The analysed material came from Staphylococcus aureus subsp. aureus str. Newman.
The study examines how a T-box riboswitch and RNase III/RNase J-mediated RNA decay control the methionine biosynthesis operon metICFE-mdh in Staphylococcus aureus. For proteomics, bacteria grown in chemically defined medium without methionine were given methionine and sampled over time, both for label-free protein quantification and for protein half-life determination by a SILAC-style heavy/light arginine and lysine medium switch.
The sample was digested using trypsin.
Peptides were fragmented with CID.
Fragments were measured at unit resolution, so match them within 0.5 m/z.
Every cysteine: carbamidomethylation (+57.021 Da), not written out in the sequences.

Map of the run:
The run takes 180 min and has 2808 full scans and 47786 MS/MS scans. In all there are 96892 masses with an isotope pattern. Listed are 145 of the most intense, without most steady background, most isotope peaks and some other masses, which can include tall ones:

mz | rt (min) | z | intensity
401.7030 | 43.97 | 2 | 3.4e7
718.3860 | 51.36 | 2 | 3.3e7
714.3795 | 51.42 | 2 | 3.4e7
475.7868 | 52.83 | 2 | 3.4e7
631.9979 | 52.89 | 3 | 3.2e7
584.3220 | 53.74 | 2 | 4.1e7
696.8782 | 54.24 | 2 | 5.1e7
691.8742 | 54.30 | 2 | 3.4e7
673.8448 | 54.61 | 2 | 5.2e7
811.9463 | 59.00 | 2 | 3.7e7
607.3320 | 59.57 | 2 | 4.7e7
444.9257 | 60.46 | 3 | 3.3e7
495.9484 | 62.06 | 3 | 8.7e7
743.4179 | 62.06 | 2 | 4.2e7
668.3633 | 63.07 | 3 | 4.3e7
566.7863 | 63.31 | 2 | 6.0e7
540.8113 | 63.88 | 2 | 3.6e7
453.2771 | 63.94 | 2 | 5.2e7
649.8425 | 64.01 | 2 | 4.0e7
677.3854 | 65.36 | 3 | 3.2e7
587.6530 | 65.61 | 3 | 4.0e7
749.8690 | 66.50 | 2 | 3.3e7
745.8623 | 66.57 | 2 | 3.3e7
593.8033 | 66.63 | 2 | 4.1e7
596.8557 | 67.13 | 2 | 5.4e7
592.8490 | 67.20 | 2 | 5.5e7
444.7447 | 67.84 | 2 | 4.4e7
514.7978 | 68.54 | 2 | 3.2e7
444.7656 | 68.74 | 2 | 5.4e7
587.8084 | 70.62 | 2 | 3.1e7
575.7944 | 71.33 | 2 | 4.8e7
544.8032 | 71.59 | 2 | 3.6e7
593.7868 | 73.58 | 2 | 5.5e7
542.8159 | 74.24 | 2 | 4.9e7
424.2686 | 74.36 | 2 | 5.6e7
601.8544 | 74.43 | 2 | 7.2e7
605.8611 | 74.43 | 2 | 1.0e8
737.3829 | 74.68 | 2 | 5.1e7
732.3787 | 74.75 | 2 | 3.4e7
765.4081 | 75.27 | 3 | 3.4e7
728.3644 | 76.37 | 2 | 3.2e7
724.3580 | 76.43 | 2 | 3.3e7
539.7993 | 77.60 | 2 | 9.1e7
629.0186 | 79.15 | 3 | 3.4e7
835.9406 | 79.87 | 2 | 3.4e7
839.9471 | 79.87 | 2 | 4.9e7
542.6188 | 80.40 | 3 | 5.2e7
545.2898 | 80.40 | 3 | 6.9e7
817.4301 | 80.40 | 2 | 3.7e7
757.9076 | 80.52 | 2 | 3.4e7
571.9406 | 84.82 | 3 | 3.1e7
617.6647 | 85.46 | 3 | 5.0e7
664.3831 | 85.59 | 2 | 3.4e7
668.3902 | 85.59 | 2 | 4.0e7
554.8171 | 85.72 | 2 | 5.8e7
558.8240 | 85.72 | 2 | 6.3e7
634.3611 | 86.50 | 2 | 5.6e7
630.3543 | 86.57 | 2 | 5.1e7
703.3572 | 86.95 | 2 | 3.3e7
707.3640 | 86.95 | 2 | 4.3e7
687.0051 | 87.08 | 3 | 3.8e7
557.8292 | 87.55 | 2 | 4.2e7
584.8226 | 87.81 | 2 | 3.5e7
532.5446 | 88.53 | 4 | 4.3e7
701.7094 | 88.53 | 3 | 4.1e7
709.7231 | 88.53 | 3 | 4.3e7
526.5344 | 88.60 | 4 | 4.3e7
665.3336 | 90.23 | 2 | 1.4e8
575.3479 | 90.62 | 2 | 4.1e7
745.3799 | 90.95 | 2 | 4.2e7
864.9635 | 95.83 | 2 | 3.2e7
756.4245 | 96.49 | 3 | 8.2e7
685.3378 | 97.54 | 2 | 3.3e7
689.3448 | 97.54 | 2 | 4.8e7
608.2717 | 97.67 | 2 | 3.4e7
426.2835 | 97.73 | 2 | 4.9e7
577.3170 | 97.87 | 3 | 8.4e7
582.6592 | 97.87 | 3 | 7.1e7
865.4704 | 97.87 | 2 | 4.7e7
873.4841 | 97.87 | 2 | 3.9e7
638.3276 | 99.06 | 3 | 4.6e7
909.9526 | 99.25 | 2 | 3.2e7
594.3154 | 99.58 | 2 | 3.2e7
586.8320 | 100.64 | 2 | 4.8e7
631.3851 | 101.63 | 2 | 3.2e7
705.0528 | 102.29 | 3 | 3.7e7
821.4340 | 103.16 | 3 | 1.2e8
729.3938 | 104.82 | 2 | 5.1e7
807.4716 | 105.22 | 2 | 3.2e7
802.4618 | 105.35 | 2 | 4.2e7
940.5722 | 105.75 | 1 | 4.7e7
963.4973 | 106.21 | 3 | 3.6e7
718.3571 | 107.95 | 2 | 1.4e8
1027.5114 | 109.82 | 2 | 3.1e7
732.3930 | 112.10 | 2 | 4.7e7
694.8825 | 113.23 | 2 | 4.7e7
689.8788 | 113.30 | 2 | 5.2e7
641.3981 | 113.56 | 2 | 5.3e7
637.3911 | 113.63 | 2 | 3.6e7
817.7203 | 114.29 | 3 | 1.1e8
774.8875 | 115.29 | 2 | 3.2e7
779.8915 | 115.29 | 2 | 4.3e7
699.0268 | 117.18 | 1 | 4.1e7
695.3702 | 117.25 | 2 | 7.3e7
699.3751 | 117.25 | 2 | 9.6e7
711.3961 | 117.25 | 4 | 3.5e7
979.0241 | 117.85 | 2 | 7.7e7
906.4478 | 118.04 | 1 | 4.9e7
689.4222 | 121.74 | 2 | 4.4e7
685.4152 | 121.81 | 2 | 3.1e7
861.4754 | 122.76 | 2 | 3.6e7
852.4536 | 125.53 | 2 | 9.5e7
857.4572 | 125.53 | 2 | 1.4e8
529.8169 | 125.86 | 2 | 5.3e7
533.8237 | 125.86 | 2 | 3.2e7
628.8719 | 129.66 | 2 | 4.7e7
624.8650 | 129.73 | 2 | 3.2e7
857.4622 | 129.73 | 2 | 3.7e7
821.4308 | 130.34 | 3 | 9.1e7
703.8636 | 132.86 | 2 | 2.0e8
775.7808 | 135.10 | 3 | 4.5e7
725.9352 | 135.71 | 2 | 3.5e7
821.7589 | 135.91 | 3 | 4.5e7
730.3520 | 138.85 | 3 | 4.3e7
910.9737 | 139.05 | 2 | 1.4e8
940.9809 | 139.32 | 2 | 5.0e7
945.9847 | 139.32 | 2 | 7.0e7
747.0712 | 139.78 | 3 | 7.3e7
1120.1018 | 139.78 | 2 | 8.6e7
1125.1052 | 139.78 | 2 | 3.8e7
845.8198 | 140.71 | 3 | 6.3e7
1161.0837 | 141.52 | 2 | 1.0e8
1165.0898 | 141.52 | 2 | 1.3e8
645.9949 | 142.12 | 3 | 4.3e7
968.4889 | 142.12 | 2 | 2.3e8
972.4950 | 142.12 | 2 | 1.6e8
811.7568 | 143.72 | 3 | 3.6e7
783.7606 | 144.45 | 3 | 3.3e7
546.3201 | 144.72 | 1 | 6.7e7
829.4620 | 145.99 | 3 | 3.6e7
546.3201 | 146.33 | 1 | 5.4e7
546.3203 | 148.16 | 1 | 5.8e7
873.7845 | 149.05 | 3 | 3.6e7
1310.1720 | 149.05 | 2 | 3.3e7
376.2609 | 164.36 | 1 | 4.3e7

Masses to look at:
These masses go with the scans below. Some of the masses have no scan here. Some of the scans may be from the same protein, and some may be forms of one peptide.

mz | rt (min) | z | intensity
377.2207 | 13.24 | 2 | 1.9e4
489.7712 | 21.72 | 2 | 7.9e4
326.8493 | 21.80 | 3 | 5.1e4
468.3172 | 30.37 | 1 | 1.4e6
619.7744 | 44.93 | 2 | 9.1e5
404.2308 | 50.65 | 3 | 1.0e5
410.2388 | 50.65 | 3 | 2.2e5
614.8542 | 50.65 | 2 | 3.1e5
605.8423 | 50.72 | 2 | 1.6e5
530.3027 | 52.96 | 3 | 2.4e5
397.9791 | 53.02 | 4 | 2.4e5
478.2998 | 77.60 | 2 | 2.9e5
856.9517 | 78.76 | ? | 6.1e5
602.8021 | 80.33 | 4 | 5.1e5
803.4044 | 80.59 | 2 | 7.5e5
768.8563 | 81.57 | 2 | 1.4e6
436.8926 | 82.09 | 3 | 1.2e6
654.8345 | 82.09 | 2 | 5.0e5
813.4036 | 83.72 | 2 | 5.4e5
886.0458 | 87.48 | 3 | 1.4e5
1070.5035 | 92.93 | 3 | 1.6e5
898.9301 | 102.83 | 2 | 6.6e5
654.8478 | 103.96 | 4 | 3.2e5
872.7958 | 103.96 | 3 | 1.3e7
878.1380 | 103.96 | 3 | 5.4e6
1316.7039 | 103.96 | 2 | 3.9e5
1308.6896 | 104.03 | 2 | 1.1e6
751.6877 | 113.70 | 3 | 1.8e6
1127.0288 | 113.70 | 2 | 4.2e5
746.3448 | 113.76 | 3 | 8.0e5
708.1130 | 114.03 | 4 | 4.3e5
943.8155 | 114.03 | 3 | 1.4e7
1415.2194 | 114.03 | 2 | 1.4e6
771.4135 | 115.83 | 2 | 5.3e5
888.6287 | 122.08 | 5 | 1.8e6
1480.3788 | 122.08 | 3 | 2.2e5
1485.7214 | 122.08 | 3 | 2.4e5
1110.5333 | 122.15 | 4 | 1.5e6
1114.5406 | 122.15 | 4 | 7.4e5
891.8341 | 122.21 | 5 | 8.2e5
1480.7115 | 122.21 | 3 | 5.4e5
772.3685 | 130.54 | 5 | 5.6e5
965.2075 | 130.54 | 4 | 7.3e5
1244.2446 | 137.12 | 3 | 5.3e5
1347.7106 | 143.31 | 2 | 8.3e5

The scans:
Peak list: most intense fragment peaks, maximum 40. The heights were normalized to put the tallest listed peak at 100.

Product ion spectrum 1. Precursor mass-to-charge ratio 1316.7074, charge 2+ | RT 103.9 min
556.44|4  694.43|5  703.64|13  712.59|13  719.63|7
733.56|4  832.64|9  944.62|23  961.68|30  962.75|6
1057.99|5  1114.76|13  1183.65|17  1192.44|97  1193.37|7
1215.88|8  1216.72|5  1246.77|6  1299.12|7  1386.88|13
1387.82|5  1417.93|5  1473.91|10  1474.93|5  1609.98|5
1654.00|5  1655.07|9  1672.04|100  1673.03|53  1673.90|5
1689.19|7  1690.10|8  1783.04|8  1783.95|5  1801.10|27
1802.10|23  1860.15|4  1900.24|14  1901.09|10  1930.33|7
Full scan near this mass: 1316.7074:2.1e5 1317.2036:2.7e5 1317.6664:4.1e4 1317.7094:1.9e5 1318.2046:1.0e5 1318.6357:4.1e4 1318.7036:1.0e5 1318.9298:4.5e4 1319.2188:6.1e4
Interpreted peaks:
- y5, 556.44
- y6, 703.64
- y11, 1114.76
- y12, 1215.88
- y14, 1386.88
- y15, 1473.91
- y17, 1672.04
- y18, 1801.10
- y19, 1900.24
- y24(2+), 1192.44
- b7, 733.56
- b8, 832.64
- b9, 961.68
- b12, 1246.77
- b14, 1417.93
- b17, 1689.19
- b20, 1930.33
- y17-H2O, 1654.00
- y17-NH3, 1655.07
- y18-H2O, 1783.04
- y9 or b9-NH3, 944.62
- b9 13C, 962.75
- y12 13C, 1216.72
- y14 13C, 1387.82
- y15 13C, 1474.93
- y17 13C, 1673.03
- b17 13C, 1690.10
- y18 13C, 1802.10
- y19 13C, 1901.09
Rank 1: IK[+8.0142]PGDTIVEPTSGNTGIGLAFVCAAK[+8.0142]
Estimated confidence: 90%
Also possible: nothing close
Source protein: Cysteine synthase (cysK, P63870)

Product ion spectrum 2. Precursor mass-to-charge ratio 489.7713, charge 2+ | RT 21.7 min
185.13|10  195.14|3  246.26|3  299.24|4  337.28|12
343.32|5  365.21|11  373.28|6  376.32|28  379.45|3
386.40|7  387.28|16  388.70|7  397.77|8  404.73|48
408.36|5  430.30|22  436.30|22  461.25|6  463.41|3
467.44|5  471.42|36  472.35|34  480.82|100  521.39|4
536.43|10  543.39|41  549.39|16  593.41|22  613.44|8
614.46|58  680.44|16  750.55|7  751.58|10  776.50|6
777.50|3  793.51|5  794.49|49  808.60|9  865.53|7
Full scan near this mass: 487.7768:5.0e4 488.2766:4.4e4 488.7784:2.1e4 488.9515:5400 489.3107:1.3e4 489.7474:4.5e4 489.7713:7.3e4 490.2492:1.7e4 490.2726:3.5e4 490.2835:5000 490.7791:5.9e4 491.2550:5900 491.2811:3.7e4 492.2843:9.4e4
Interpreted peaks:
- y1, 185.13
- y3, 343.32
- y4, 430.30
- y5, 543.39
- y6, 614.46
- y7, 751.58
- y7(2+), 376.32
- y8, 808.60
- y8(2+), 404.73
- y9(2+), 461.25
- b4, 365.21
- b5, 436.30
- b6, 549.39
- b9, 794.49
- b9(2+), 397.77
- b9-H2O, 776.50
- a4, 337.28
- a5, 408.36
- a6, 521.39
- precursor-H2O(2+), 480.82
Rank 1: GLGHAISSAR[+10.0083]
Estimated confidence: 99%
Also possible: nothing close
Source protein: UTP--glucose-1-phosphate uridylyltransferase (gtaB, Q99RD4)

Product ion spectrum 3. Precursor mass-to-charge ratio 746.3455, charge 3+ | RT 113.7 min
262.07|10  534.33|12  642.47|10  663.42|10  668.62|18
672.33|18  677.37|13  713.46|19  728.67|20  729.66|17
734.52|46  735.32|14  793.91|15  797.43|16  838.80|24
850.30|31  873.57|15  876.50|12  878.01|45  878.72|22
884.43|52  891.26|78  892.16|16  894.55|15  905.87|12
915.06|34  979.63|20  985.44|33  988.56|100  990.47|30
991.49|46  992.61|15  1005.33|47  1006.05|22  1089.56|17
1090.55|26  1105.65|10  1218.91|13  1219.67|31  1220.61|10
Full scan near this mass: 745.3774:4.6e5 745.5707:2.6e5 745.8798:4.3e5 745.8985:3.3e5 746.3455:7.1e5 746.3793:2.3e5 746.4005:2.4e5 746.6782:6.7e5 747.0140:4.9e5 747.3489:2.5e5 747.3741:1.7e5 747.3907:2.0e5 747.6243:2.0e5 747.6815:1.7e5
Interpreted peaks:
- y6, 797.43
- y7, 884.43
- y8, 985.44
- y11(2+), 672.33
- y13(2+), 793.91
- y15(2+), 915.06
- y16(2+), 988.56
- b2, 262.07
- b7, 894.55
- b8, 991.49
- b9, 1105.65
- b11(2+), 677.37
- y11-H2O(2+), 663.42
- y16-H2O(2+), 979.63
- b7-H2O, 876.50
- y14(2+) or b14(2+), 850.30
- b8 13C, 992.61
Rank 1: FNFELKDPNFTSEENMFK
Estimated confidence: 99%
Also possible: nothing close
Source protein: Probable quinol oxidase subunit 2 (qoxA, Q99V36)

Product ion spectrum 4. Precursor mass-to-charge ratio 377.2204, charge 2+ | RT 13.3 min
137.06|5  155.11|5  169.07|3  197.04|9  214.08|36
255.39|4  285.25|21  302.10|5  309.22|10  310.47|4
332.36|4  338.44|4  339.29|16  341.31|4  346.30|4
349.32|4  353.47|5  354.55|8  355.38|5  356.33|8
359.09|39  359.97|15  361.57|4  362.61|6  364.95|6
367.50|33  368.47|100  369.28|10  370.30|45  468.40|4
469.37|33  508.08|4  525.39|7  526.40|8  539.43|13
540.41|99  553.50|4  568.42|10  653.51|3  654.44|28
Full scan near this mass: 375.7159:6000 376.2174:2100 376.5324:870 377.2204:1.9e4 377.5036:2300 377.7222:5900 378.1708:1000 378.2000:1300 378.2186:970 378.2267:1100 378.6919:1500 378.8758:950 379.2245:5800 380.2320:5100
Interpreted peaks:
- y1, 155.11
- y3, 370.30
- y4, 469.37
- y5, 540.41
- y6, 654.44
- b2, 214.08
- b3, 285.25
- b2-NH3, 197.04
- a4, 356.33
- precursor-H2O(2+), 368.47
Rank 1: VNAVSQK[+8.0142]
Estimated confidence: 99%
Also possible: nothing close
Source protein: Probable quinol oxidase subunit 2 (qoxA, Q99V36)

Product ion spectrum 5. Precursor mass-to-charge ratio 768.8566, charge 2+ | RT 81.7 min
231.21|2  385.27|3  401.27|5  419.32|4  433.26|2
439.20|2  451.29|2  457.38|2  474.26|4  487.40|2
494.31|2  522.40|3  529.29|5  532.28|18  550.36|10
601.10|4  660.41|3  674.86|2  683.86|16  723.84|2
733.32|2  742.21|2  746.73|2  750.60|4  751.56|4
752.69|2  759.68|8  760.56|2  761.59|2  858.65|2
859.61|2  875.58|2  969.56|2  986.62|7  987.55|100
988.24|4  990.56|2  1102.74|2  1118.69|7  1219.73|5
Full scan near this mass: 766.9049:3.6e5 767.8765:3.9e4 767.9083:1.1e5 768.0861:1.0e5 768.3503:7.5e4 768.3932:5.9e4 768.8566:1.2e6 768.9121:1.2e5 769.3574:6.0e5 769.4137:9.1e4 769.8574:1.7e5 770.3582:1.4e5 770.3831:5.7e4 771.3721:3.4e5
Interpreted peaks:
- y4, 529.29
- y5, 660.41
- y8, 987.55
- y9, 1118.69
- y10, 1219.73
- y11(2+), 683.86
- y12(2+), 733.32
- b4, 419.32
- b5, 550.36
- y8-H2O, 969.56
- y11-H2O(2+), 674.86
- b4-H2O, 401.27
- b5-H2O, 532.28
- b9-H2O, 990.56
- a5, 522.40
- precursor-H2O(2+), 759.68
Rank 1: AVFTMPETMSQER[+10.0083]
Estimated confidence: 99%
Also possible: nothing close
Source protein: Cysteine synthase (cysK, P63870)

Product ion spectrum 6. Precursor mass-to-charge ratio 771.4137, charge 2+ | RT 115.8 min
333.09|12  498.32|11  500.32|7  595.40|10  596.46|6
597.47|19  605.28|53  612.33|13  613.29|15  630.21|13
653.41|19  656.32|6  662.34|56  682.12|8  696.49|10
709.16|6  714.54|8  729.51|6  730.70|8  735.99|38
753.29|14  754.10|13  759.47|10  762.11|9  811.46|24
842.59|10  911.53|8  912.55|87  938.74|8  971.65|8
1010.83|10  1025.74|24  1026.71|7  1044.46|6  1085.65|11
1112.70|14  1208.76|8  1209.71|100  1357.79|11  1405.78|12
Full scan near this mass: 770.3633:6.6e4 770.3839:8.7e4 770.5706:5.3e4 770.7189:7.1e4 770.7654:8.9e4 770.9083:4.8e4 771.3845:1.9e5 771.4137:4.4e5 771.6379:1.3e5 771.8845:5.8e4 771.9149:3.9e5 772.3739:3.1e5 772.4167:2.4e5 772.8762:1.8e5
Interpreted peaks:
- y4, 498.32
- y5, 597.47
- y6, 696.49
- y7, 811.46
- y8, 912.55
- y9, 1025.74
- y10, 1112.70
- y11, 1209.71
- y11(2+), 605.28
- y12(2+), 662.34
- b3, 333.09
- b10, 1044.46
- b13, 1357.79
- y12-H2O(2+), 653.41
- b5-NH3, 500.32
- b6-H2O, 612.33
- b6-NH3, 613.29
Rank 1: FANPSITDVVEAIR[+10.0083]
Estimated confidence: 99%
Also possible: nothing close
Source protein: Uncharacterized protein (NWMN_0271, A0A0H3K9E4)

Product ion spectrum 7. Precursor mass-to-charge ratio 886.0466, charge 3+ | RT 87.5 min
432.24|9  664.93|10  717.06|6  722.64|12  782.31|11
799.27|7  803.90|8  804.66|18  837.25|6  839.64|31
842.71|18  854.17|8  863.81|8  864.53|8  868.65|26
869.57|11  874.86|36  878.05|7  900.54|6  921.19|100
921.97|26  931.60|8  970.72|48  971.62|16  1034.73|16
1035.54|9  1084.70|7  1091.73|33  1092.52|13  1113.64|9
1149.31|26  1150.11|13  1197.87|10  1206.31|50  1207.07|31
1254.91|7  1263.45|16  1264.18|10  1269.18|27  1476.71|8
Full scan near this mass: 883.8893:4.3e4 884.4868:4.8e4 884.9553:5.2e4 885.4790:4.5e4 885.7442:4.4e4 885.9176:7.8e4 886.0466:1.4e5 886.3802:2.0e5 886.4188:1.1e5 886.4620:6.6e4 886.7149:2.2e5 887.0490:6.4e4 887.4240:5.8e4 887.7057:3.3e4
Interpreted peaks:
- y4, 432.24
- y12(2+), 722.64
- y13(2+), 803.90
- y14(2+), 839.64
- y15(2+), 921.19
- y16(2+), 970.72
- y17(2+), 1034.73
- y18(2+), 1091.73
- y19(2+), 1149.31
- y20(2+), 1206.31
- y20(3+), 804.66
- y21(2+), 1263.45
- y21(3+), 842.71
- b6, 717.06
- b7-NH3, 799.27
- y11(2+) or b11(2+), 664.93
Rank 1: MNNDNQVYAYDFEGERYDVGEK
Estimated confidence: 99%
Also possible: nothing close
Source protein: UTP--glucose-1-phosphate uridylyltransferase (gtaB, Q99RD4)

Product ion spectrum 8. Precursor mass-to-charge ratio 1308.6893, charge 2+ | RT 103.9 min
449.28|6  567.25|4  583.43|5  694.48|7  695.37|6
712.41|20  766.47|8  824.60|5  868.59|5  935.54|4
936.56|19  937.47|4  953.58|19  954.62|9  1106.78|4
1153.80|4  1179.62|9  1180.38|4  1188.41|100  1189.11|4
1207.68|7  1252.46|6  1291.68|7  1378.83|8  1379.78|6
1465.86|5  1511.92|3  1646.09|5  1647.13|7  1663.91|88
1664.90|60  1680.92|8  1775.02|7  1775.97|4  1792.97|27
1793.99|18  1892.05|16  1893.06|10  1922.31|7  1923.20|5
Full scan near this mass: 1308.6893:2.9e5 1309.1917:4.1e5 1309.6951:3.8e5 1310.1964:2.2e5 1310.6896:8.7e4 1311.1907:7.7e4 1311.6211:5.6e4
Interpreted peaks:
- y4, 449.28
- y6, 695.37
- y7, 766.47
- y11, 1106.78
- y12, 1207.68
- y14, 1378.83
- y15, 1465.86
- y17, 1663.91
- y18, 1792.97
- y19, 1892.05
- y24(2+), 1188.41
- y25(2+), 1252.46
- b8, 824.60
- b9, 953.58
- b17, 1680.92
- y18-H2O, 1775.02
- b9-H2O, 935.54
- y9 or b9-NH3, 936.56
- b9 13C, 954.62
- y14 13C, 1379.78
- y17 13C, 1664.90
- y18 13C, 1793.99
- y19 13C, 1893.06
Rank 1: IKPGDTIVEPTSGNTGIGLAFVCAAK
Estimated confidence: 99%
Also possible: nothing close
Source protein: Cysteine synthase (cysK, P63870)

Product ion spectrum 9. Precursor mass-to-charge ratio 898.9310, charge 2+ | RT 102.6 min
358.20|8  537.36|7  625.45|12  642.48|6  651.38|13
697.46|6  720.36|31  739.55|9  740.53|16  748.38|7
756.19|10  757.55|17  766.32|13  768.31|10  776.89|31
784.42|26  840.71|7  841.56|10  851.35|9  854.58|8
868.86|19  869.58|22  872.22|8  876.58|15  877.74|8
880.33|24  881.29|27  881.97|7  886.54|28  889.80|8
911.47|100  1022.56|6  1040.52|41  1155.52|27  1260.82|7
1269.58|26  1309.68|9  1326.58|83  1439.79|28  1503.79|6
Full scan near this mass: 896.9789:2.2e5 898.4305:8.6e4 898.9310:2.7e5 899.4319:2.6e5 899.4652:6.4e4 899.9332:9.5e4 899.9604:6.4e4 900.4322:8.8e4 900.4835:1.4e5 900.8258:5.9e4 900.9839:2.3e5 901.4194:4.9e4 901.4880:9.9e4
Interpreted peaks:
- y4, 537.36
- y5, 651.38
- y7, 911.47
- y8, 1040.52
- y9, 1155.52
- y10, 1269.58
- y11, 1326.58
- y12, 1439.79
- y12(2+), 720.36
- y13(2+), 776.89
- b3, 358.20
- b6, 642.48
- b7, 757.55
- b8, 886.54
- b11, 1260.82
- b13, 1503.79
- y8-H2O, 1022.56
- y11-NH3, 1309.68
- b6-NH3, 625.45
- b7-H2O, 739.55
- precursor-H2O(2+), 889.80
Rank 1: LMILGNDEPYNNEFK
Estimated confidence: 99%
Also possible: nothing close
Source protein: Probable quinol oxidase subunit 2 (qoxA, Q99V36)

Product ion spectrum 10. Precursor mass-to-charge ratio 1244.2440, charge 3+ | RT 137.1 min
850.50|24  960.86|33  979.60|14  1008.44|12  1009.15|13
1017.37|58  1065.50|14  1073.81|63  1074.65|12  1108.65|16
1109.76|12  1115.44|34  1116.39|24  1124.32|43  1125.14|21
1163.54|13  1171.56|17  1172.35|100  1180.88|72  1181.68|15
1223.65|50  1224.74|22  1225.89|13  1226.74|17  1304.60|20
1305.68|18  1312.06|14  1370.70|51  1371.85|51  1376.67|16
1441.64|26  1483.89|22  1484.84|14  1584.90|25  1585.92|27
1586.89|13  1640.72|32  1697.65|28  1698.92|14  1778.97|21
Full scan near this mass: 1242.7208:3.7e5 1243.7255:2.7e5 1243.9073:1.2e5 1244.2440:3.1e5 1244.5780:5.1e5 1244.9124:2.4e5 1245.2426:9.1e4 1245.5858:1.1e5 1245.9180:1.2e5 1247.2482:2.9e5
Interpreted peaks:
- y7, 850.50
- y8, 979.60
- y9, 1108.65
- y10, 1223.65
- y11, 1370.70
- y12, 1483.89
- y13, 1584.90
- b11, 1304.60
- b16(2+), 960.86
- b17(2+), 1017.37
- b18(2+), 1073.81
- b19(2+), 1124.32
- b20(2+), 1180.88
- b22(2+), 1312.06
- b23(2+), 1376.67
- b28(2+), 1640.72
- b30(2+), 1778.97
- b17-H2O(2+), 1008.44
- b20-H2O(2+), 1172.35
- a10, 1163.54
- b29(2+) or y14, 1697.65
- y9 13C, 1109.76
- y10 13C, 1224.74
- b11 13C, 1305.68
- y11 13C, 1371.85
- y12 13C, 1484.84
- y13 13C, 1585.92
Rank 1: TEHNHDSQLEINN[+0.9840]EEELLTLFDEEGNEVLYR
Estimated confidence: 25%
Also possible: TEHNHDSQLEIN[+0.9840]NEEELLTLFDEEGNEVLYR, 25%; TEHN[+0.9840]HDSQLEINNEEELLTLFDEEGNEVLYR, 20%; TEHNHDSQ[+0.9840]LEINNEEELLTLFDEEGNEVLYR, 5%
These differ only in where the modification sits.
Source protein: UPF0473 protein NWMN_1516 (NWMN_1516, A6QHF6), if the peptide is right

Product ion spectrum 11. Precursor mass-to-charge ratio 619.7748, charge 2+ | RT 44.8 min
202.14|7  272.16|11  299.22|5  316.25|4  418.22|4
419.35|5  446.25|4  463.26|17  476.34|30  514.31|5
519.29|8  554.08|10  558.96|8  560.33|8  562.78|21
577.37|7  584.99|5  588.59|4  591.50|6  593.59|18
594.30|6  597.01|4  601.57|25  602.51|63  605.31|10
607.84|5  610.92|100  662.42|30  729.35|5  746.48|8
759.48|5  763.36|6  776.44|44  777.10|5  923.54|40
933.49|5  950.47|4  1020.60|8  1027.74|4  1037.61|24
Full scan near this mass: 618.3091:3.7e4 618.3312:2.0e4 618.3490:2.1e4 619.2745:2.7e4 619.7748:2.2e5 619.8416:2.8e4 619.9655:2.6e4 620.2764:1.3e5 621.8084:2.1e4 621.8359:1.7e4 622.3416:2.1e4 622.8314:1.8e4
Interpreted peaks:
- y2, 272.16
- y3, 419.35
- y4, 476.34
- y5, 605.31
- y6, 662.42
- y7, 776.44
- y8, 923.54
- y9, 1037.61
- y9(2+), 519.29
- y10(2+), 562.78
- b2, 202.14
- b3, 316.25
- b4, 463.26
- b5, 577.37
- b7, 763.36
- y7-NH3, 759.48
- y9-NH3, 1020.60
- y10-H2O(2+), 554.08
- b3-NH3, 299.22
- b4-NH3, 446.25
- b5-NH3, 560.33
- b7-NH3, 746.48
- b9-NH3, 950.47
- precursor-H2O(2+), 610.92
Rank 1: NSNFNGEGFSR[+10.0083]
Estimated confidence: 99%
Also possible: nothing close
Source protein: Probable quinol oxidase subunit 2 (qoxA, Q99V36)

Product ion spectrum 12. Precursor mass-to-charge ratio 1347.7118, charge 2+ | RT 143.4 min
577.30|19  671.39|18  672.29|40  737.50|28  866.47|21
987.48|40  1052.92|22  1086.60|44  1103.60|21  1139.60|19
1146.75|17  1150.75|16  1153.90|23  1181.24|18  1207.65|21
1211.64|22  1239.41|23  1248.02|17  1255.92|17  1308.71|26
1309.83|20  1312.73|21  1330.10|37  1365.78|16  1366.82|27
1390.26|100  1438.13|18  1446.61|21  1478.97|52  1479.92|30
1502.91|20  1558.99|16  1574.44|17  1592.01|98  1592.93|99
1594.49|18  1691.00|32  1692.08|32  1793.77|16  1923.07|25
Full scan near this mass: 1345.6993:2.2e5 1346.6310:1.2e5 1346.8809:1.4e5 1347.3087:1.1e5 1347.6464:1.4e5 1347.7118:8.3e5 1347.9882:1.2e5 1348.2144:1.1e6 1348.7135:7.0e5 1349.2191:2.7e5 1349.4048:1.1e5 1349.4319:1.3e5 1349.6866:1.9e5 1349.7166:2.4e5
Interpreted peaks:
- y7, 737.50
- y8, 866.47
- y12, 1308.71
- y13, 1365.78
- y14, 1478.97
- y15, 1592.01
- y16, 1691.00
- y22(2+), 1153.90
- b10, 1103.60
- b6-H2O, 671.39
- b6-NH3, 672.29
- b9-NH3, 987.48
- b10-NH3, 1086.60
- b12-NH3, 1312.73
- y12 13C, 1309.83
- y14 13C, 1479.92
- y15 13C, 1592.93
- y16 13C, 1692.08
Rank 1: QFIGNEPFAVLLGDDIVESEVPAVK[+8.0142]
Estimated confidence: 90%
Also possible: nothing close
Source protein: UTP--glucose-1-phosphate uridylyltransferase (gtaB, Q99RD4)

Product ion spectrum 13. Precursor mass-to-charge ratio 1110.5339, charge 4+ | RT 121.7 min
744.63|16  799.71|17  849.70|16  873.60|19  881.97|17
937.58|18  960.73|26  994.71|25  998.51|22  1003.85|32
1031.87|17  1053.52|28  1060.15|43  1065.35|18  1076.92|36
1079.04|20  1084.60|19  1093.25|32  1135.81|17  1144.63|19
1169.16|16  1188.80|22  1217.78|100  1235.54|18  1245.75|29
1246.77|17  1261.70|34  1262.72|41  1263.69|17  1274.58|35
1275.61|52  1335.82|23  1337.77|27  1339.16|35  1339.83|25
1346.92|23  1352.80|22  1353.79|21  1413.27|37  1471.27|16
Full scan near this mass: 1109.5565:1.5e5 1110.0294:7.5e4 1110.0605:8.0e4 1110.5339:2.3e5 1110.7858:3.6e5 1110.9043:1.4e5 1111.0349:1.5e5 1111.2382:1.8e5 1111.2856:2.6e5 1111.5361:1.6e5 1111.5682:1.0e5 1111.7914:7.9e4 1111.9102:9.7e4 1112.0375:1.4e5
Interpreted peaks:
- y7, 849.70
- y10, 1188.80
- y11, 1245.75
- y12, 1346.92
- y19(2+), 1076.92
- y21(2+), 1169.16
- y22(2+), 1217.78
- y23(2+), 1274.58
- y24(2+), 1339.16
- y28(3+), 1060.15
- b10, 1262.72
- b12(2+), 744.63
- b14(2+), 881.97
- b16(2+), 1003.85
- b19(2+), 1144.63
- b24(3+), 960.73
- b25(3+), 998.51
- b32(3+), 1235.54
- b19-H2O(2+), 1135.81
- y11 13C, 1246.77
- b10 13C, 1263.69
Rank 1: ELKEEHGYFEPQQFENPANPEVHELTTGPELLQQFEGK
Estimated confidence: 90%
Also possible: nothing close
Source protein: Cysteine synthase (cysK, P63870)

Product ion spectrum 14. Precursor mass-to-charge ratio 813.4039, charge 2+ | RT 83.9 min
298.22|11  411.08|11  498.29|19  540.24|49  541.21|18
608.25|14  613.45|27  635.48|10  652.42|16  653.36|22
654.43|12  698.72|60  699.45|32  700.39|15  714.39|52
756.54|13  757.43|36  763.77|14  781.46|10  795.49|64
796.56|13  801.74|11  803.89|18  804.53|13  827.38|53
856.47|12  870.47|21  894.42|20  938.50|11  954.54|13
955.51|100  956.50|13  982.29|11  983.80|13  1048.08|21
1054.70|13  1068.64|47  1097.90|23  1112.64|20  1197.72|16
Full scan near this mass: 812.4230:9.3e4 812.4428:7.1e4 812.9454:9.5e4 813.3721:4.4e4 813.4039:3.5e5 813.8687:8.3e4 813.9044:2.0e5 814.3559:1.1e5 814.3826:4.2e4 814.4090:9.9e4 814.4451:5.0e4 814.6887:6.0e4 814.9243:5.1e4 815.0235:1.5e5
Interpreted peaks:
- y4, 498.29
- y5, 613.45
- y6, 714.39
- y7, 827.38
- y8, 955.51
- y9, 1068.64
- y10, 1197.72
- y8-NH3, 938.50
- b5-H2O, 411.08
- b6-H2O, 540.24
- b7-H2O, 653.36
- b8-H2O, 781.46
- b9-H2O, 894.42
- precursor-H2O(2+), 804.53
- y8 13C, 956.50
Rank 1: EGAGNEIQLTDAIER[+10.0083]
Estimated confidence: 99%
Also possible: nothing close
Source protein: UTP--glucose-1-phosphate uridylyltransferase (gtaB, Q99RD4)

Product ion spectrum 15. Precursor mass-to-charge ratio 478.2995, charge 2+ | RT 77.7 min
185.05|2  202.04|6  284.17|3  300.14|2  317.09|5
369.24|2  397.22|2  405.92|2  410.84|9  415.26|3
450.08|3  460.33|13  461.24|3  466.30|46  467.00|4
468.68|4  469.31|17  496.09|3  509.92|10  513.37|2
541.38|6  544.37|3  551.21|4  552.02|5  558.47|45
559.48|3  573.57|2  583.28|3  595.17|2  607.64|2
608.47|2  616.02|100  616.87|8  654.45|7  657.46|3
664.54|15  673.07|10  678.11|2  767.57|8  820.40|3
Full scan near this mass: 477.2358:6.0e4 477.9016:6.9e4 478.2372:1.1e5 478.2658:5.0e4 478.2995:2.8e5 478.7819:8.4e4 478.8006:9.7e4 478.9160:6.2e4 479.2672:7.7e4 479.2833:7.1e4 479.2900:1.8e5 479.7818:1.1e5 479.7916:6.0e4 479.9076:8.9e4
Interpreted peaks:
- y5, 541.38
- y6, 654.45
- y7, 767.57
- b4, 415.26
- b3-H2O, 284.17
- b4-H2O, 397.22
- precursor-H2O(2+), 469.31
Rank 1: STLLSIVSK[+8.0142]
Estimated confidence: 50%
Also possible: nothing close
Source protein: GTPase Obg (obg, A6QHI6), if the peptide is right

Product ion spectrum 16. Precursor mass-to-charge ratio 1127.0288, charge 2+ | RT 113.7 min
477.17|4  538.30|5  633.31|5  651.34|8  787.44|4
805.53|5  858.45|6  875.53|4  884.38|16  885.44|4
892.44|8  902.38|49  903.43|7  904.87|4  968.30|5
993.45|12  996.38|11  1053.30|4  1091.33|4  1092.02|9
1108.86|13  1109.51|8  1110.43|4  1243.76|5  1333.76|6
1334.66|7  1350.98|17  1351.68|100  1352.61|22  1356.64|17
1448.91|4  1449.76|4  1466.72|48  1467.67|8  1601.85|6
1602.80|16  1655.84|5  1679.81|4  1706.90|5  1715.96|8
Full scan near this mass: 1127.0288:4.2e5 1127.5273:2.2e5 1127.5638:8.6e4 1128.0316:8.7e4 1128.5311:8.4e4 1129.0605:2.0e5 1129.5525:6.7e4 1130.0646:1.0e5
Interpreted peaks:
- y6, 805.53
- y7, 892.44
- y8, 993.45
- y11, 1351.68
- y12, 1466.72
- y13, 1602.80
- y14, 1715.96
- y14(2+), 858.45
- y16(2+), 996.38
- b4, 538.30
- b5, 651.34
- b7, 902.38
- b14, 1706.90
- y7-NH3, 875.53
- y11-NH3, 1334.66
- y12-NH3, 1449.76
- b5-H2O, 633.31
- b7-H2O, 884.38
- b10-NH3, 1243.76
- b7 13C, 903.43
- y11 13C, 1352.61
- y12 13C, 1467.67
Rank 1: FNFELK[+8.0142]DPNFTSEENMFK[+8.0142]
Estimated confidence: 99%
Also possible: nothing close
Source protein: Probable quinol oxidase subunit 2 (qoxA, Q99V36)

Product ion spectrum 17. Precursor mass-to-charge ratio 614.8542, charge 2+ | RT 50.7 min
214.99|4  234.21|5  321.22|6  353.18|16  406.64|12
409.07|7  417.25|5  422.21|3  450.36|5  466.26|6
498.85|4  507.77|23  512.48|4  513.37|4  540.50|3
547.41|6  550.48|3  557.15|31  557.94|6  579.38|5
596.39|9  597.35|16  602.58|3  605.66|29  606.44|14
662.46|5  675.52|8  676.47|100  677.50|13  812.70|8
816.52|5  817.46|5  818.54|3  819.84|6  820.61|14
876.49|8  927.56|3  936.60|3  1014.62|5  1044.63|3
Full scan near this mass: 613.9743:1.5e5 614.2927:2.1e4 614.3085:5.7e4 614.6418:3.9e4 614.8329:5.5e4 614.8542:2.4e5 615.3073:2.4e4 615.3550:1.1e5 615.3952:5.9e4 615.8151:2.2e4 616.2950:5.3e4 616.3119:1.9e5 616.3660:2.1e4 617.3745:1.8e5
Interpreted peaks:
- y3, 353.18
- y4, 466.26
- y5, 579.38
- y6, 676.47
- y7, 812.70
- y7(2+), 406.64
- y8, 927.56
- y9, 1014.62
- y9(2+), 507.77
- y10(2+), 557.15
- b2, 214.99
- b4, 417.25
- b8, 876.49
- b10, 1044.63
- precursor-H2O(2+), 605.66
- y6 13C, 677.50
Rank 1: DVSDK[+8.0142]PLIPAR[+10.0083]
Estimated confidence: 99%
Also possible: nothing close
Source protein: Probable quinol oxidase subunit 2 (qoxA, Q99V36)

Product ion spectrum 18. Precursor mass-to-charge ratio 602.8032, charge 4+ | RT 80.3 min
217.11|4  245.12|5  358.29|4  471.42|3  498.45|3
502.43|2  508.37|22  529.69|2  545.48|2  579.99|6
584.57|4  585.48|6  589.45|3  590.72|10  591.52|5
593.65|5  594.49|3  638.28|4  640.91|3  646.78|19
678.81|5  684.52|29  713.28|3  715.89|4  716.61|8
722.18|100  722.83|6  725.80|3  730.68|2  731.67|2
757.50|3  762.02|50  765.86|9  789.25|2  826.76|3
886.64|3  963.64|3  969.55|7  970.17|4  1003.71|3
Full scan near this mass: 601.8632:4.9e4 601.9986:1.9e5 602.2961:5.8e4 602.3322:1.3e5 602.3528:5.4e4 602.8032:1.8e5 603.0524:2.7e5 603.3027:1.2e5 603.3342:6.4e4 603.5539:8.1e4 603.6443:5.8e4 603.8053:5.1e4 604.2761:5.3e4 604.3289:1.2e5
Interpreted peaks:
- y11(2+), 713.28
- y12(2+), 762.02
- y12(3+), 508.37
- y16(2+), 969.55
- y16(3+), 646.78
- y17(3+), 684.52
- y18(3+), 722.18
- y19(3+), 765.86
- b2, 245.12
- b3, 358.29
- b4, 471.42
- b7, 757.50
- a2, 217.11
Rank 1: LMILGNDEPYNNEFK[+8.0142]K[+8.0142]DESK[+8.0142]
Estimated confidence: 90%
Also possible: nothing close
Source protein: Probable quinol oxidase subunit 2 (qoxA, Q99V36)

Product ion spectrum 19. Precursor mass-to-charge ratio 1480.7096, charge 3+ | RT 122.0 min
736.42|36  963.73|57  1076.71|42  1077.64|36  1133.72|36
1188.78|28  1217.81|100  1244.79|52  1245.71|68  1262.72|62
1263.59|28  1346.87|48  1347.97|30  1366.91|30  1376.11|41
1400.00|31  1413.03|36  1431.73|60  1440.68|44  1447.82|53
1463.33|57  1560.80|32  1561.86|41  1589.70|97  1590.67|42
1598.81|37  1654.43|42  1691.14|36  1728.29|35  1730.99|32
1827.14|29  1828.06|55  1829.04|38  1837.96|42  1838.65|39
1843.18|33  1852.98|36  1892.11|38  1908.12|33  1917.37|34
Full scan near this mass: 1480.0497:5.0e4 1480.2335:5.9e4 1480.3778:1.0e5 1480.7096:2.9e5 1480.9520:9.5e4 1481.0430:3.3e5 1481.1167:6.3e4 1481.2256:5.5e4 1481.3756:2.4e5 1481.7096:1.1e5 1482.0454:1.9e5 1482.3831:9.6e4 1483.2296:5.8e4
Interpreted peaks:
- y6, 736.42
- y10, 1188.78
- y11, 1245.71
- y12, 1346.87
- y13, 1447.82
- y14, 1560.80
- y16, 1827.14
- y17(2+), 963.73
- y19(2+), 1076.71
- y22(2+), 1217.81
- y29(2+), 1654.43
- y30(2+), 1728.29
- y32(2+), 1837.96
- b10, 1262.72
- b15, 1892.11
- b23(2+), 1376.11
- b24(2+), 1440.68
- b32(2+), 1852.98
- b33(2+), 1917.37
- b9 or y20(2+), 1133.72
- b10 13C, 1263.59
- y12 13C, 1347.97
Rank 1: ELKEEHGYFEPQQFEN[+0.9840]PANPEVHELTTGPELLQQFEGK
Estimated confidence: 40%
Also possible: ELKEEHGYFEPQQFENPAN[+0.9840]PEVHELTTGPELLQQFEGK, 30%; ELKEEHGYFEPQQ[+0.9840]FENPANPEVHELTTGPELLQQFEGK, 5%; ELKEEHGYFEPQ[+0.9840]QFENPANPEVHELTTGPELLQQFEGK, 5%
These differ only in where the modification sits.
Source protein: Cysteine synthase (cysK, P63870)

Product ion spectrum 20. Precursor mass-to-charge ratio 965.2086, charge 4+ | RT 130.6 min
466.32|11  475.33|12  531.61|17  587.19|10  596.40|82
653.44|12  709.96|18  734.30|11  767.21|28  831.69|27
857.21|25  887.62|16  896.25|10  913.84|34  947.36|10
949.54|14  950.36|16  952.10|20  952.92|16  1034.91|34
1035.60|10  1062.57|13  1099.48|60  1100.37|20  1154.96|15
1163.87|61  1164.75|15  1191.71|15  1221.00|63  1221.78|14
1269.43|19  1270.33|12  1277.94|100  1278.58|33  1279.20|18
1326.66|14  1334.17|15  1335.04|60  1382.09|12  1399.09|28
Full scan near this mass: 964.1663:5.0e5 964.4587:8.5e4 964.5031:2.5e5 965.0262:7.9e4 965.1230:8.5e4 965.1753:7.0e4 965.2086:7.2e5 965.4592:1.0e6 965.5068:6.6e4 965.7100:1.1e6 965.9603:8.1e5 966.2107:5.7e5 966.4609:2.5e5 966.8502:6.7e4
Interpreted peaks:
- y3, 466.32
- y14(2+), 857.21
- y15(2+), 913.84
- y17(2+), 1034.91
- y18(2+), 1099.48
- y19(2+), 1163.87
- y20(2+), 1221.00
- y21(2+), 1277.94
- y22(2+), 1334.17
- y23(2+), 1399.09
- b6, 734.30
- b8, 949.54
- b8(2+), 475.33
- b9, 1062.57
- b9(2+), 531.61
- b10(2+), 596.40
- b12(2+), 709.96
- b13(2+), 767.21
- b14(2+), 831.69
- b15(2+), 896.25
Rank 1: TEHNHDSQLEINNEEELLTLFDEEGNEVLYRK
Estimated confidence: 90%
Also possible: nothing close
Source protein: UPF0473 protein NWMN_1516 (NWMN_1516, A6QHF6)

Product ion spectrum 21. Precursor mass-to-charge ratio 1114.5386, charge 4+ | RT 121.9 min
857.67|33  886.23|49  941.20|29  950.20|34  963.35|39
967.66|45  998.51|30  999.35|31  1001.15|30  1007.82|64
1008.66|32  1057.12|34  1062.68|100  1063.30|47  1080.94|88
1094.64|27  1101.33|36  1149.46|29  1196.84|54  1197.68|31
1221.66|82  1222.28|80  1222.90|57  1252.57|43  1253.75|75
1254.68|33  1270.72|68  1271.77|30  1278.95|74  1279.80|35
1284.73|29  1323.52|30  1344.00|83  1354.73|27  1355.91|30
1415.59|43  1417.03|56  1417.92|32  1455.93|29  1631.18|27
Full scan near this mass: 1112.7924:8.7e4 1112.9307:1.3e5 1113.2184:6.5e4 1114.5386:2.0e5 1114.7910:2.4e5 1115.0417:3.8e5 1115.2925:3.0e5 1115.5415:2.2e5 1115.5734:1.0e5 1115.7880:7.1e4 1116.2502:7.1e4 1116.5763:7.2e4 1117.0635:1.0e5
Interpreted peaks:
- y7, 857.67
- y10, 1196.84
- y11, 1253.75
- y12, 1354.73
- y13, 1455.93
- y19(2+), 1080.94
- y22(2+), 1221.66
- y23(2+), 1278.95
- y25(2+), 1417.03
- b10, 1270.72
- b14(2+), 886.23
- b16(2+), 1007.82
- b24(3+), 963.35
- b25(3+), 1001.15
- b36(3+), 1415.59
- y10 13C, 1197.68
- y11 13C, 1254.68
- b10 13C, 1271.77
Rank 1: ELK[+8.0142]EEHGYFEPQQFENPANPEVHELTTGPELLQQFEGK[+8.0142]
Estimated confidence: 90%
Also possible: nothing close
Source protein: Cysteine synthase (cysK, P63870)

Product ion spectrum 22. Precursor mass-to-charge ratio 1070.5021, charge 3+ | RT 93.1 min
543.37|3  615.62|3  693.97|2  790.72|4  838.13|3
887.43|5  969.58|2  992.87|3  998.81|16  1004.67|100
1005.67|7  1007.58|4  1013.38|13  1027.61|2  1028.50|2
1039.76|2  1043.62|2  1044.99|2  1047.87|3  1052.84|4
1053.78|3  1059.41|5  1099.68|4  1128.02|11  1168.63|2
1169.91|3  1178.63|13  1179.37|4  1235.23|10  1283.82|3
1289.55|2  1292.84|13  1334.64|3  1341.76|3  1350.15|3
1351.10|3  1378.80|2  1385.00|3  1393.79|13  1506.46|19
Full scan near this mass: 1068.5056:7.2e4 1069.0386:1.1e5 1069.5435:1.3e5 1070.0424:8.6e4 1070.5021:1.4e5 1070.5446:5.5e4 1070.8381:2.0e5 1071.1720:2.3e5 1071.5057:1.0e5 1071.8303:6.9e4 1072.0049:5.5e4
Interpreted peaks:
- y16(2+), 969.58
- y17(2+), 1013.38
- y19(2+), 1128.02
Rank 1: QAPQSDDLTNDSNEDEIEQSLK[+8.0142]EPVTYK[+8.0142]
Estimated confidence: 60%
Also possible: nothing close
Source protein: Lysostaphin resistance protein A (lyrA, A0A0H3KA40), if the peptide is right

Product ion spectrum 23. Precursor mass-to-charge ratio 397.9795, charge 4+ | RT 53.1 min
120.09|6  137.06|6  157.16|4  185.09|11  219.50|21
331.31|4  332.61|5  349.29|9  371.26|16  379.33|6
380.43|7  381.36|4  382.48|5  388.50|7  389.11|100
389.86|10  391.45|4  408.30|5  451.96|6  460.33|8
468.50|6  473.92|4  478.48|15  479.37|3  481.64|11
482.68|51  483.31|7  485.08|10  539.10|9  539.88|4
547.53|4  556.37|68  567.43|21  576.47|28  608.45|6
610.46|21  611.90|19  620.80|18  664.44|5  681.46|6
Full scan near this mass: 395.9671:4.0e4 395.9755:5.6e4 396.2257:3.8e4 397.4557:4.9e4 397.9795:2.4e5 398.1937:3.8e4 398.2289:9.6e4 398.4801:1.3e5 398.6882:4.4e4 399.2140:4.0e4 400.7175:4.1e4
Interpreted peaks:
- y4, 567.43
- y5, 664.44
- y7(2+), 482.68
- y8(2+), 556.37
- y9(2+), 620.80
- y11(3+), 485.08
- b3, 349.29
- b4, 478.48
- b9(2+), 576.47
- y9-H2O(2+), 611.90
- b3-H2O, 331.31
- b4-H2O, 460.33
- b5-NH3, 608.45
- imm(F), 120.09
- b4 13C, 479.37
Rank 1: K[+8.0142]VLEFYHPEFK[+8.0142]K[+8.0142]
Estimated confidence: 99%
Also possible: nothing close
Source protein: UPF0473 protein NWMN_1516 (NWMN_1516, A6QHF6)

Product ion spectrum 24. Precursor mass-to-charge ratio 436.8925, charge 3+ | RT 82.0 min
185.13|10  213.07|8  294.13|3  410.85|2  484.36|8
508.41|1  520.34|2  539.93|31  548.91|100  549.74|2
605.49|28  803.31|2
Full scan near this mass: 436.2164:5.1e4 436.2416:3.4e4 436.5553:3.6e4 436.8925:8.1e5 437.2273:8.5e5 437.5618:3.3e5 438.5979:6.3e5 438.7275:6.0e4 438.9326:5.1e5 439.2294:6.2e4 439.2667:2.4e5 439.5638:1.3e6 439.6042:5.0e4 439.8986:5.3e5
Interpreted peaks:
- y2, 294.13
- y4, 520.34
- y7(2+), 484.36
- y8(2+), 548.91
- y9(2+), 605.49
- b2, 213.07
- y8-H2O(2+), 539.93
- a2, 185.13
Rank 1: VLEFYHPEFK
Estimated confidence: 99%
Also possible: nothing close
Source protein: UPF0473 protein NWMN_1516 (NWMN_1516, A6QHF6)

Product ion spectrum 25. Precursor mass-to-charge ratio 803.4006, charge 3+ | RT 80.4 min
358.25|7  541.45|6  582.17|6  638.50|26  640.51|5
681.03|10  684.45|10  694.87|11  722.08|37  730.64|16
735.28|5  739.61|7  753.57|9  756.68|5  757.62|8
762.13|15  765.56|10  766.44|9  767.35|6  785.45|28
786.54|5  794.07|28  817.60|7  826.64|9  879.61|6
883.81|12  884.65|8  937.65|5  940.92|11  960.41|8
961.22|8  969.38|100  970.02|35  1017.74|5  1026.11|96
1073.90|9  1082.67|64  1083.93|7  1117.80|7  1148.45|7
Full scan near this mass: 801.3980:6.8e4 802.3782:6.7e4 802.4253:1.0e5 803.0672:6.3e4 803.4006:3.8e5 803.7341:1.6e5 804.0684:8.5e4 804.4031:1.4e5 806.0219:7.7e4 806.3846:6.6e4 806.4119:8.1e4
Same neutral mass as scan 18, in a different charge state and at about the same time. Recurring here: that scan's b3, b7, y12(2+), y16(2+), y17(3+) and y18(3+).
Interpreted peaks:
- y12(2+), 762.13
- y13(2+), 826.64
- y14(2+), 883.81
- y15(2+), 940.92
- y16(2+), 969.38
- y17(2+), 1026.11
- y17(3+), 684.45
- y18(2+), 1082.67
- y18(3+), 722.08
- b3, 358.25
- b7, 757.62
- b18(2+), 1083.93
- y16-H2O(2+), 960.41
Rank 1: LMILGNDEPYNNEFK[+8.0142]K[+8.0142]DESK[+8.0142]
Estimated confidence: 90%
Also possible: nothing close
Source protein: Probable quinol oxidase subunit 2 (qoxA, Q99V36)

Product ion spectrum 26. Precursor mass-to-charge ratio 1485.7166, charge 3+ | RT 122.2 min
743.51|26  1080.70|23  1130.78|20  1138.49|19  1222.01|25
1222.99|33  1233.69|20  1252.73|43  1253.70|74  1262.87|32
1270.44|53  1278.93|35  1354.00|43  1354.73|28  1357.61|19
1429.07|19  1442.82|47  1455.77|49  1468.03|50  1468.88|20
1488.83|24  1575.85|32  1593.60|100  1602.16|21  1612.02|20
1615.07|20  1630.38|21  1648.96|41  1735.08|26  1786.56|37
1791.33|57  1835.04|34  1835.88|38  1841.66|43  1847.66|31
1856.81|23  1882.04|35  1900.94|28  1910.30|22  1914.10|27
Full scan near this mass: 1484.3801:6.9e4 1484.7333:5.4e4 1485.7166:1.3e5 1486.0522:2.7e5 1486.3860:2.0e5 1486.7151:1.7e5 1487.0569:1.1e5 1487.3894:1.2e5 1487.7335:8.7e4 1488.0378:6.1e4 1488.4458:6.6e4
The same neutral mass as scan 21, in a different charge state and at about the same time. Recurring here: scan 21's y11, y12, y13, y19(2+) and y23(2+).
Interpreted peaks:
- y11, 1253.70
- y12, 1354.73
- y13, 1455.77
- y16, 1835.04
- y19(2+), 1080.70
- y23(2+), 1278.93
- y28(2+), 1593.60
- y32(2+), 1841.66
- y33(2+), 1910.30
- y37(3+), 1442.82
- b27(2+), 1602.16
- b28(2+), 1630.38
- b32(2+), 1856.81
- y33-H2O(2+), 1900.94
- y22(2+) or y32-H2O(3+), 1222.01
- y16 13C, 1835.88
Rank 1: ELK[+8.0142]EEHGYFEPQQFENPANPEVHELTTGPELLQQFEGK[+8.0142]
Estimated confidence: 90%
Also possible: nothing close
Source protein: Cysteine synthase (cysK, P63870)

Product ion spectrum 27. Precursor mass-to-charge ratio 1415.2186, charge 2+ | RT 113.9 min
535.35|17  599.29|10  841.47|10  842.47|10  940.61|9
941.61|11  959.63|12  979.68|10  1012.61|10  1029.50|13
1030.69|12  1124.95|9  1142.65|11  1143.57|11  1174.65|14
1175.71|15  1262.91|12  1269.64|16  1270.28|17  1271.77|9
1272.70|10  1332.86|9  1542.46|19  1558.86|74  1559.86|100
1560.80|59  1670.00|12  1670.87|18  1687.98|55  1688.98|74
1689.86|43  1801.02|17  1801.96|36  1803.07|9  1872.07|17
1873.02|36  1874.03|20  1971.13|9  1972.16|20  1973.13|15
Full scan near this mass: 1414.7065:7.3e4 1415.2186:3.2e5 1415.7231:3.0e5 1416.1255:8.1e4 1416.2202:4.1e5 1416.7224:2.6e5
Interpreted peaks:
- y5, 535.35
- y12, 1174.65
- y14, 1332.86
- y16, 1558.86
- y17, 1687.98
- y18, 1801.02
- y19, 1872.07
- y20, 1971.13
- b9, 1029.50
- b10, 1142.65
- b11, 1271.77
- y17-NH3, 1670.87
- b5-H2O, 599.29
- b7-H2O, 841.47
- b7-NH3, 842.47
- b8-H2O, 940.61
- b8-NH3, 941.61
- b9-NH3, 1012.61
Rank 1: EYPNIEIVAIEPEASPVLSGGEPGPHK
Estimated confidence: 90%
Also possible: nothing close
Source protein: Cysteine synthase (cysK, P63870)

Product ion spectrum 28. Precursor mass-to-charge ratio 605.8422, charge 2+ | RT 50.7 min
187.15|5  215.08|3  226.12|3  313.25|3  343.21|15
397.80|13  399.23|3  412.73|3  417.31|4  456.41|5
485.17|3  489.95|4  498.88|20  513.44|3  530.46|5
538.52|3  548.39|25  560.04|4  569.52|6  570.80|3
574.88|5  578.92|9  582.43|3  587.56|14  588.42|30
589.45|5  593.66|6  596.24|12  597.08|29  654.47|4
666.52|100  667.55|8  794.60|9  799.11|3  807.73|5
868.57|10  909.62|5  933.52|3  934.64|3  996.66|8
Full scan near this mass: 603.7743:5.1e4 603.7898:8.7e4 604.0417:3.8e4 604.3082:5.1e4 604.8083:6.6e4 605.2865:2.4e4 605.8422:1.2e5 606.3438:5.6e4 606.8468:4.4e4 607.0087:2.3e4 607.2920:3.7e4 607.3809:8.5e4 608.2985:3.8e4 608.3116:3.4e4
Against scan 17, the neutral mass is about 18.02 Da lighter. The peaks in common include that scan's b2 and b4. Shifted by that mass, divided by the ion's charge: that scan's y7 to 794.60, y7(2+) to 397.80, y8 to 909.62, y9 to 996.66, y9(2+) to 498.88.
Interpreted peaks:
- y3, 343.21
- y4, 456.41
- y5, 569.52
- y6, 666.52
- y7, 794.60
- y7(2+), 397.80
- y8, 909.62
- y9, 996.66
- y9(2+), 498.88
- y10(2+), 548.39
- b2, 215.08
- b4, 417.31
- b8, 868.57
- b4-H2O, 399.23
- a2, 187.15
- precursor-H2O(2+), 597.08
- y6 13C, 667.55
Rank 1: DVSDKPLIPAR
Estimated confidence: 99%
Also possible: nothing close
Source protein: Probable quinol oxidase subunit 2 (qoxA, Q99V36)

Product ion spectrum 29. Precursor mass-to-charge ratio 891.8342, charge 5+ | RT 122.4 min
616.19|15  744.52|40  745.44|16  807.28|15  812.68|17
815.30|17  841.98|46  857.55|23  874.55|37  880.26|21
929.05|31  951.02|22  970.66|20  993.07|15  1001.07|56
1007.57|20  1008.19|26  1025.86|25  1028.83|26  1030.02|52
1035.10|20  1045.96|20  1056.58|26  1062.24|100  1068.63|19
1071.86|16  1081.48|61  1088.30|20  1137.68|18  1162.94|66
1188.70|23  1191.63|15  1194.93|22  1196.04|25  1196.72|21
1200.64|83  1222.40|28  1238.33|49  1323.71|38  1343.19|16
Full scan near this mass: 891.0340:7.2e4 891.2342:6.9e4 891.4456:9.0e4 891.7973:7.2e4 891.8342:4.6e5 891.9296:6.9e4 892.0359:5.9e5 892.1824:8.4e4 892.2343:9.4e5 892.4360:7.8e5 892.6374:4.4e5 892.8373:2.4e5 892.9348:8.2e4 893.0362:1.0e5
Same neutral mass as scan 21, at another charge. Recurring here: that scan's b16(2+), b25(3+), y7 and y10.
Interpreted peaks:
- y5, 616.19
- y6, 744.52
- y7, 857.55
- y8, 970.66
- y10, 1196.72
- y20(2+), 1137.68
- y24(2+), 1343.19
- b13(2+), 812.68
- b16(2+), 1007.57
- b22(3+), 874.55
- b25(3+), 1001.07
- b30(3+), 1162.94
- b31(3+), 1200.64
- b32(3+), 1238.33
- b34(3+), 1323.71
- y19-H2O(2+), 1071.86
- y6 13C, 745.44
Rank 1: ELK[+8.0142]EEHGYFEPQQFENPANPEVHELTTGPELLQQFEGK[+8.0142]
Estimated confidence: 90%
Also possible: nothing close
Source protein: Cysteine synthase (cysK, P63870)

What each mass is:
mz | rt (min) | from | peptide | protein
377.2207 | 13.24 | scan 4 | VNAVSQK[+8.0142] | qoxA
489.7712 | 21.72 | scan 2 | GLGHAISSAR[+10.0083] | gtaB
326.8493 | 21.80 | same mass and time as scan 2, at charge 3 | GLGHAISSAR[+10.0083] | gtaB
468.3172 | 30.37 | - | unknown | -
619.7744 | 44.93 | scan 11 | NSNFNGEGFSR[+10.0083] | qoxA
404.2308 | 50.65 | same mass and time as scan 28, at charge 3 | DVSDKPLIPAR | qoxA
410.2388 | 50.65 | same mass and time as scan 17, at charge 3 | DVSDK[+8.0142]PLIPAR[+10.0083] | qoxA
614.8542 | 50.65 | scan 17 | DVSDK[+8.0142]PLIPAR[+10.0083] | qoxA
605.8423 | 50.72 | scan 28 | DVSDKPLIPAR | qoxA
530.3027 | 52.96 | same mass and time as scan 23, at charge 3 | K[+8.0142]VLEFYHPEFK[+8.0142]K[+8.0142] | NWMN_1516
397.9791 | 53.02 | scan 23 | K[+8.0142]VLEFYHPEFK[+8.0142]K[+8.0142] | NWMN_1516
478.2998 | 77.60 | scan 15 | STLLSIVSK[+8.0142] (only a guess) | obg, if the peptide is right
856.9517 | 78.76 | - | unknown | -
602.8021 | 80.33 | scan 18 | LMILGNDEPYNNEFK[+8.0142]K[+8.0142]DESK[+8.0142] | qoxA
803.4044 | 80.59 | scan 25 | LMILGNDEPYNNEFK[+8.0142]K[+8.0142]DESK[+8.0142] | qoxA
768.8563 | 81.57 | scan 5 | AVFTMPETMSQER[+10.0083] | cysK
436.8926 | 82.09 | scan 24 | VLEFYHPEFK | NWMN_1516
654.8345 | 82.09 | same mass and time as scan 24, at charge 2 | VLEFYHPEFK | NWMN_1516
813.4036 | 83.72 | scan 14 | EGAGNEIQLTDAIER[+10.0083] | gtaB
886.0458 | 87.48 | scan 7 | MNNDNQVYAYDFEGERYDVGEK | gtaB
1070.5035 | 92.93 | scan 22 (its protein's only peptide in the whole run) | QAPQSDDLTNDSNEDEIEQSLK[+8.0142]EPVTYK[+8.0142] (uncertain) | lyrA, if the peptide is right (rests on one peptide)
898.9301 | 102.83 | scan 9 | LMILGNDEPYNNEFK | qoxA
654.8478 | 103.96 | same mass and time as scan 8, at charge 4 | IKPGDTIVEPTSGNTGIGLAFVCAAK | cysK
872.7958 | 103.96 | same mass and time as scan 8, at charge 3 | IKPGDTIVEPTSGNTGIGLAFVCAAK | cysK
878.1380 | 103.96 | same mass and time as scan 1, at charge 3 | IK[+8.0142]PGDTIVEPTSGNTGIGLAFVCAAK[+8.0142] | cysK
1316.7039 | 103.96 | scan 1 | IK[+8.0142]PGDTIVEPTSGNTGIGLAFVCAAK[+8.0142] | cysK
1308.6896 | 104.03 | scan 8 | IKPGDTIVEPTSGNTGIGLAFVCAAK | cysK
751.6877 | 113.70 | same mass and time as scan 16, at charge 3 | FNFELK[+8.0142]DPNFTSEENMFK[+8.0142] | qoxA
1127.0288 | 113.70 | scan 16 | FNFELK[+8.0142]DPNFTSEENMFK[+8.0142] | qoxA
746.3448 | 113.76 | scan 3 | FNFELKDPNFTSEENMFK | qoxA
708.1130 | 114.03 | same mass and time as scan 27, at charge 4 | EYPNIEIVAIEPEASPVLSGGEPGPHK | cysK
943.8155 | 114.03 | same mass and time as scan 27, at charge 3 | EYPNIEIVAIEPEASPVLSGGEPGPHK | cysK
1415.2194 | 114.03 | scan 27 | EYPNIEIVAIEPEASPVLSGGEPGPHK | cysK
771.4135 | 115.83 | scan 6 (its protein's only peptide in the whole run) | FANPSITDVVEAIR[+10.0083] | Uncharacterized protein (A0A0H3K9E4) (rests on one peptide)
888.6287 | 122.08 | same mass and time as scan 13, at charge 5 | ELKEEHGYFEPQQFENPANPEVHELTTGPELLQQFEGK | cysK
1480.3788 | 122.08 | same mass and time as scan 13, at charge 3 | ELKEEHGYFEPQQFENPANPEVHELTTGPELLQQFEGK | cysK
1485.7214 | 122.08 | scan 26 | ELK[+8.0142]EEHGYFEPQQFENPANPEVHELTTGPELLQQFEGK[+8.0142] | cysK
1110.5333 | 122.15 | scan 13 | ELKEEHGYFEPQQFENPANPEVHELTTGPELLQQFEGK | cysK
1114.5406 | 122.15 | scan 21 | ELK[+8.0142]EEHGYFEPQQFENPANPEVHELTTGPELLQQFEGK[+8.0142] | cysK
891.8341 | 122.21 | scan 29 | ELK[+8.0142]EEHGYFEPQQFENPANPEVHELTTGPELLQQFEGK[+8.0142] | cysK
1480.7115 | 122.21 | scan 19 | ELKEEHGYFEPQQFEN[+0.9840]PANPEVHELTTGPELLQQFEGK (site uncertain) | cysK
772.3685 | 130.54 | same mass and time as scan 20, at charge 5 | TEHNHDSQLEINNEEELLTLFDEEGNEVLYRK | NWMN_1516
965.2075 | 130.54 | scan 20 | TEHNHDSQLEINNEEELLTLFDEEGNEVLYRK | NWMN_1516
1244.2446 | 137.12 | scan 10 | TEHNHDSQLEINN[+0.9840]EEELLTLFDEEGNEVLYR (only a guess) | NWMN_1516, if the peptide is right
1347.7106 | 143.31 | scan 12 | QFIGNEPFAVLLGDDIVESEVPAVK[+8.0142] | gtaB

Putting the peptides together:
- Scans 1, 5, 8, 13, 19, 21, 26, 27 and 29: 4 peptides of Cysteine synthase (cysK, P63870). These scans cover residues 63-88, 92-104, 133-170 and 195-221 of its 310 residues.
- Scans 2, 7, 12 and 14: 4 peptides of UTP--glucose-1-phosphate uridylyltransferase (gtaB, Q99RD4). These scans cover residues 109-143 and 222-258 of its 288 residues.
- Scans 3, 4, 9, 11, 16, 17, 18, 25 and 28: 6 peptides of Probable quinol oxidase subunit 2 (qoxA, Q99V36). These scans cover residues 199-209, 214-220, 279-307 and 323-342 of its 366 residues.
- Scans 20, 23 and 24: 3 peptides of UPF0473 protein NWMN_1516 (NWMN_1516, A6QHF6). These scans cover residues 2-44 of its 102 residues. Scan 10 may belong here too.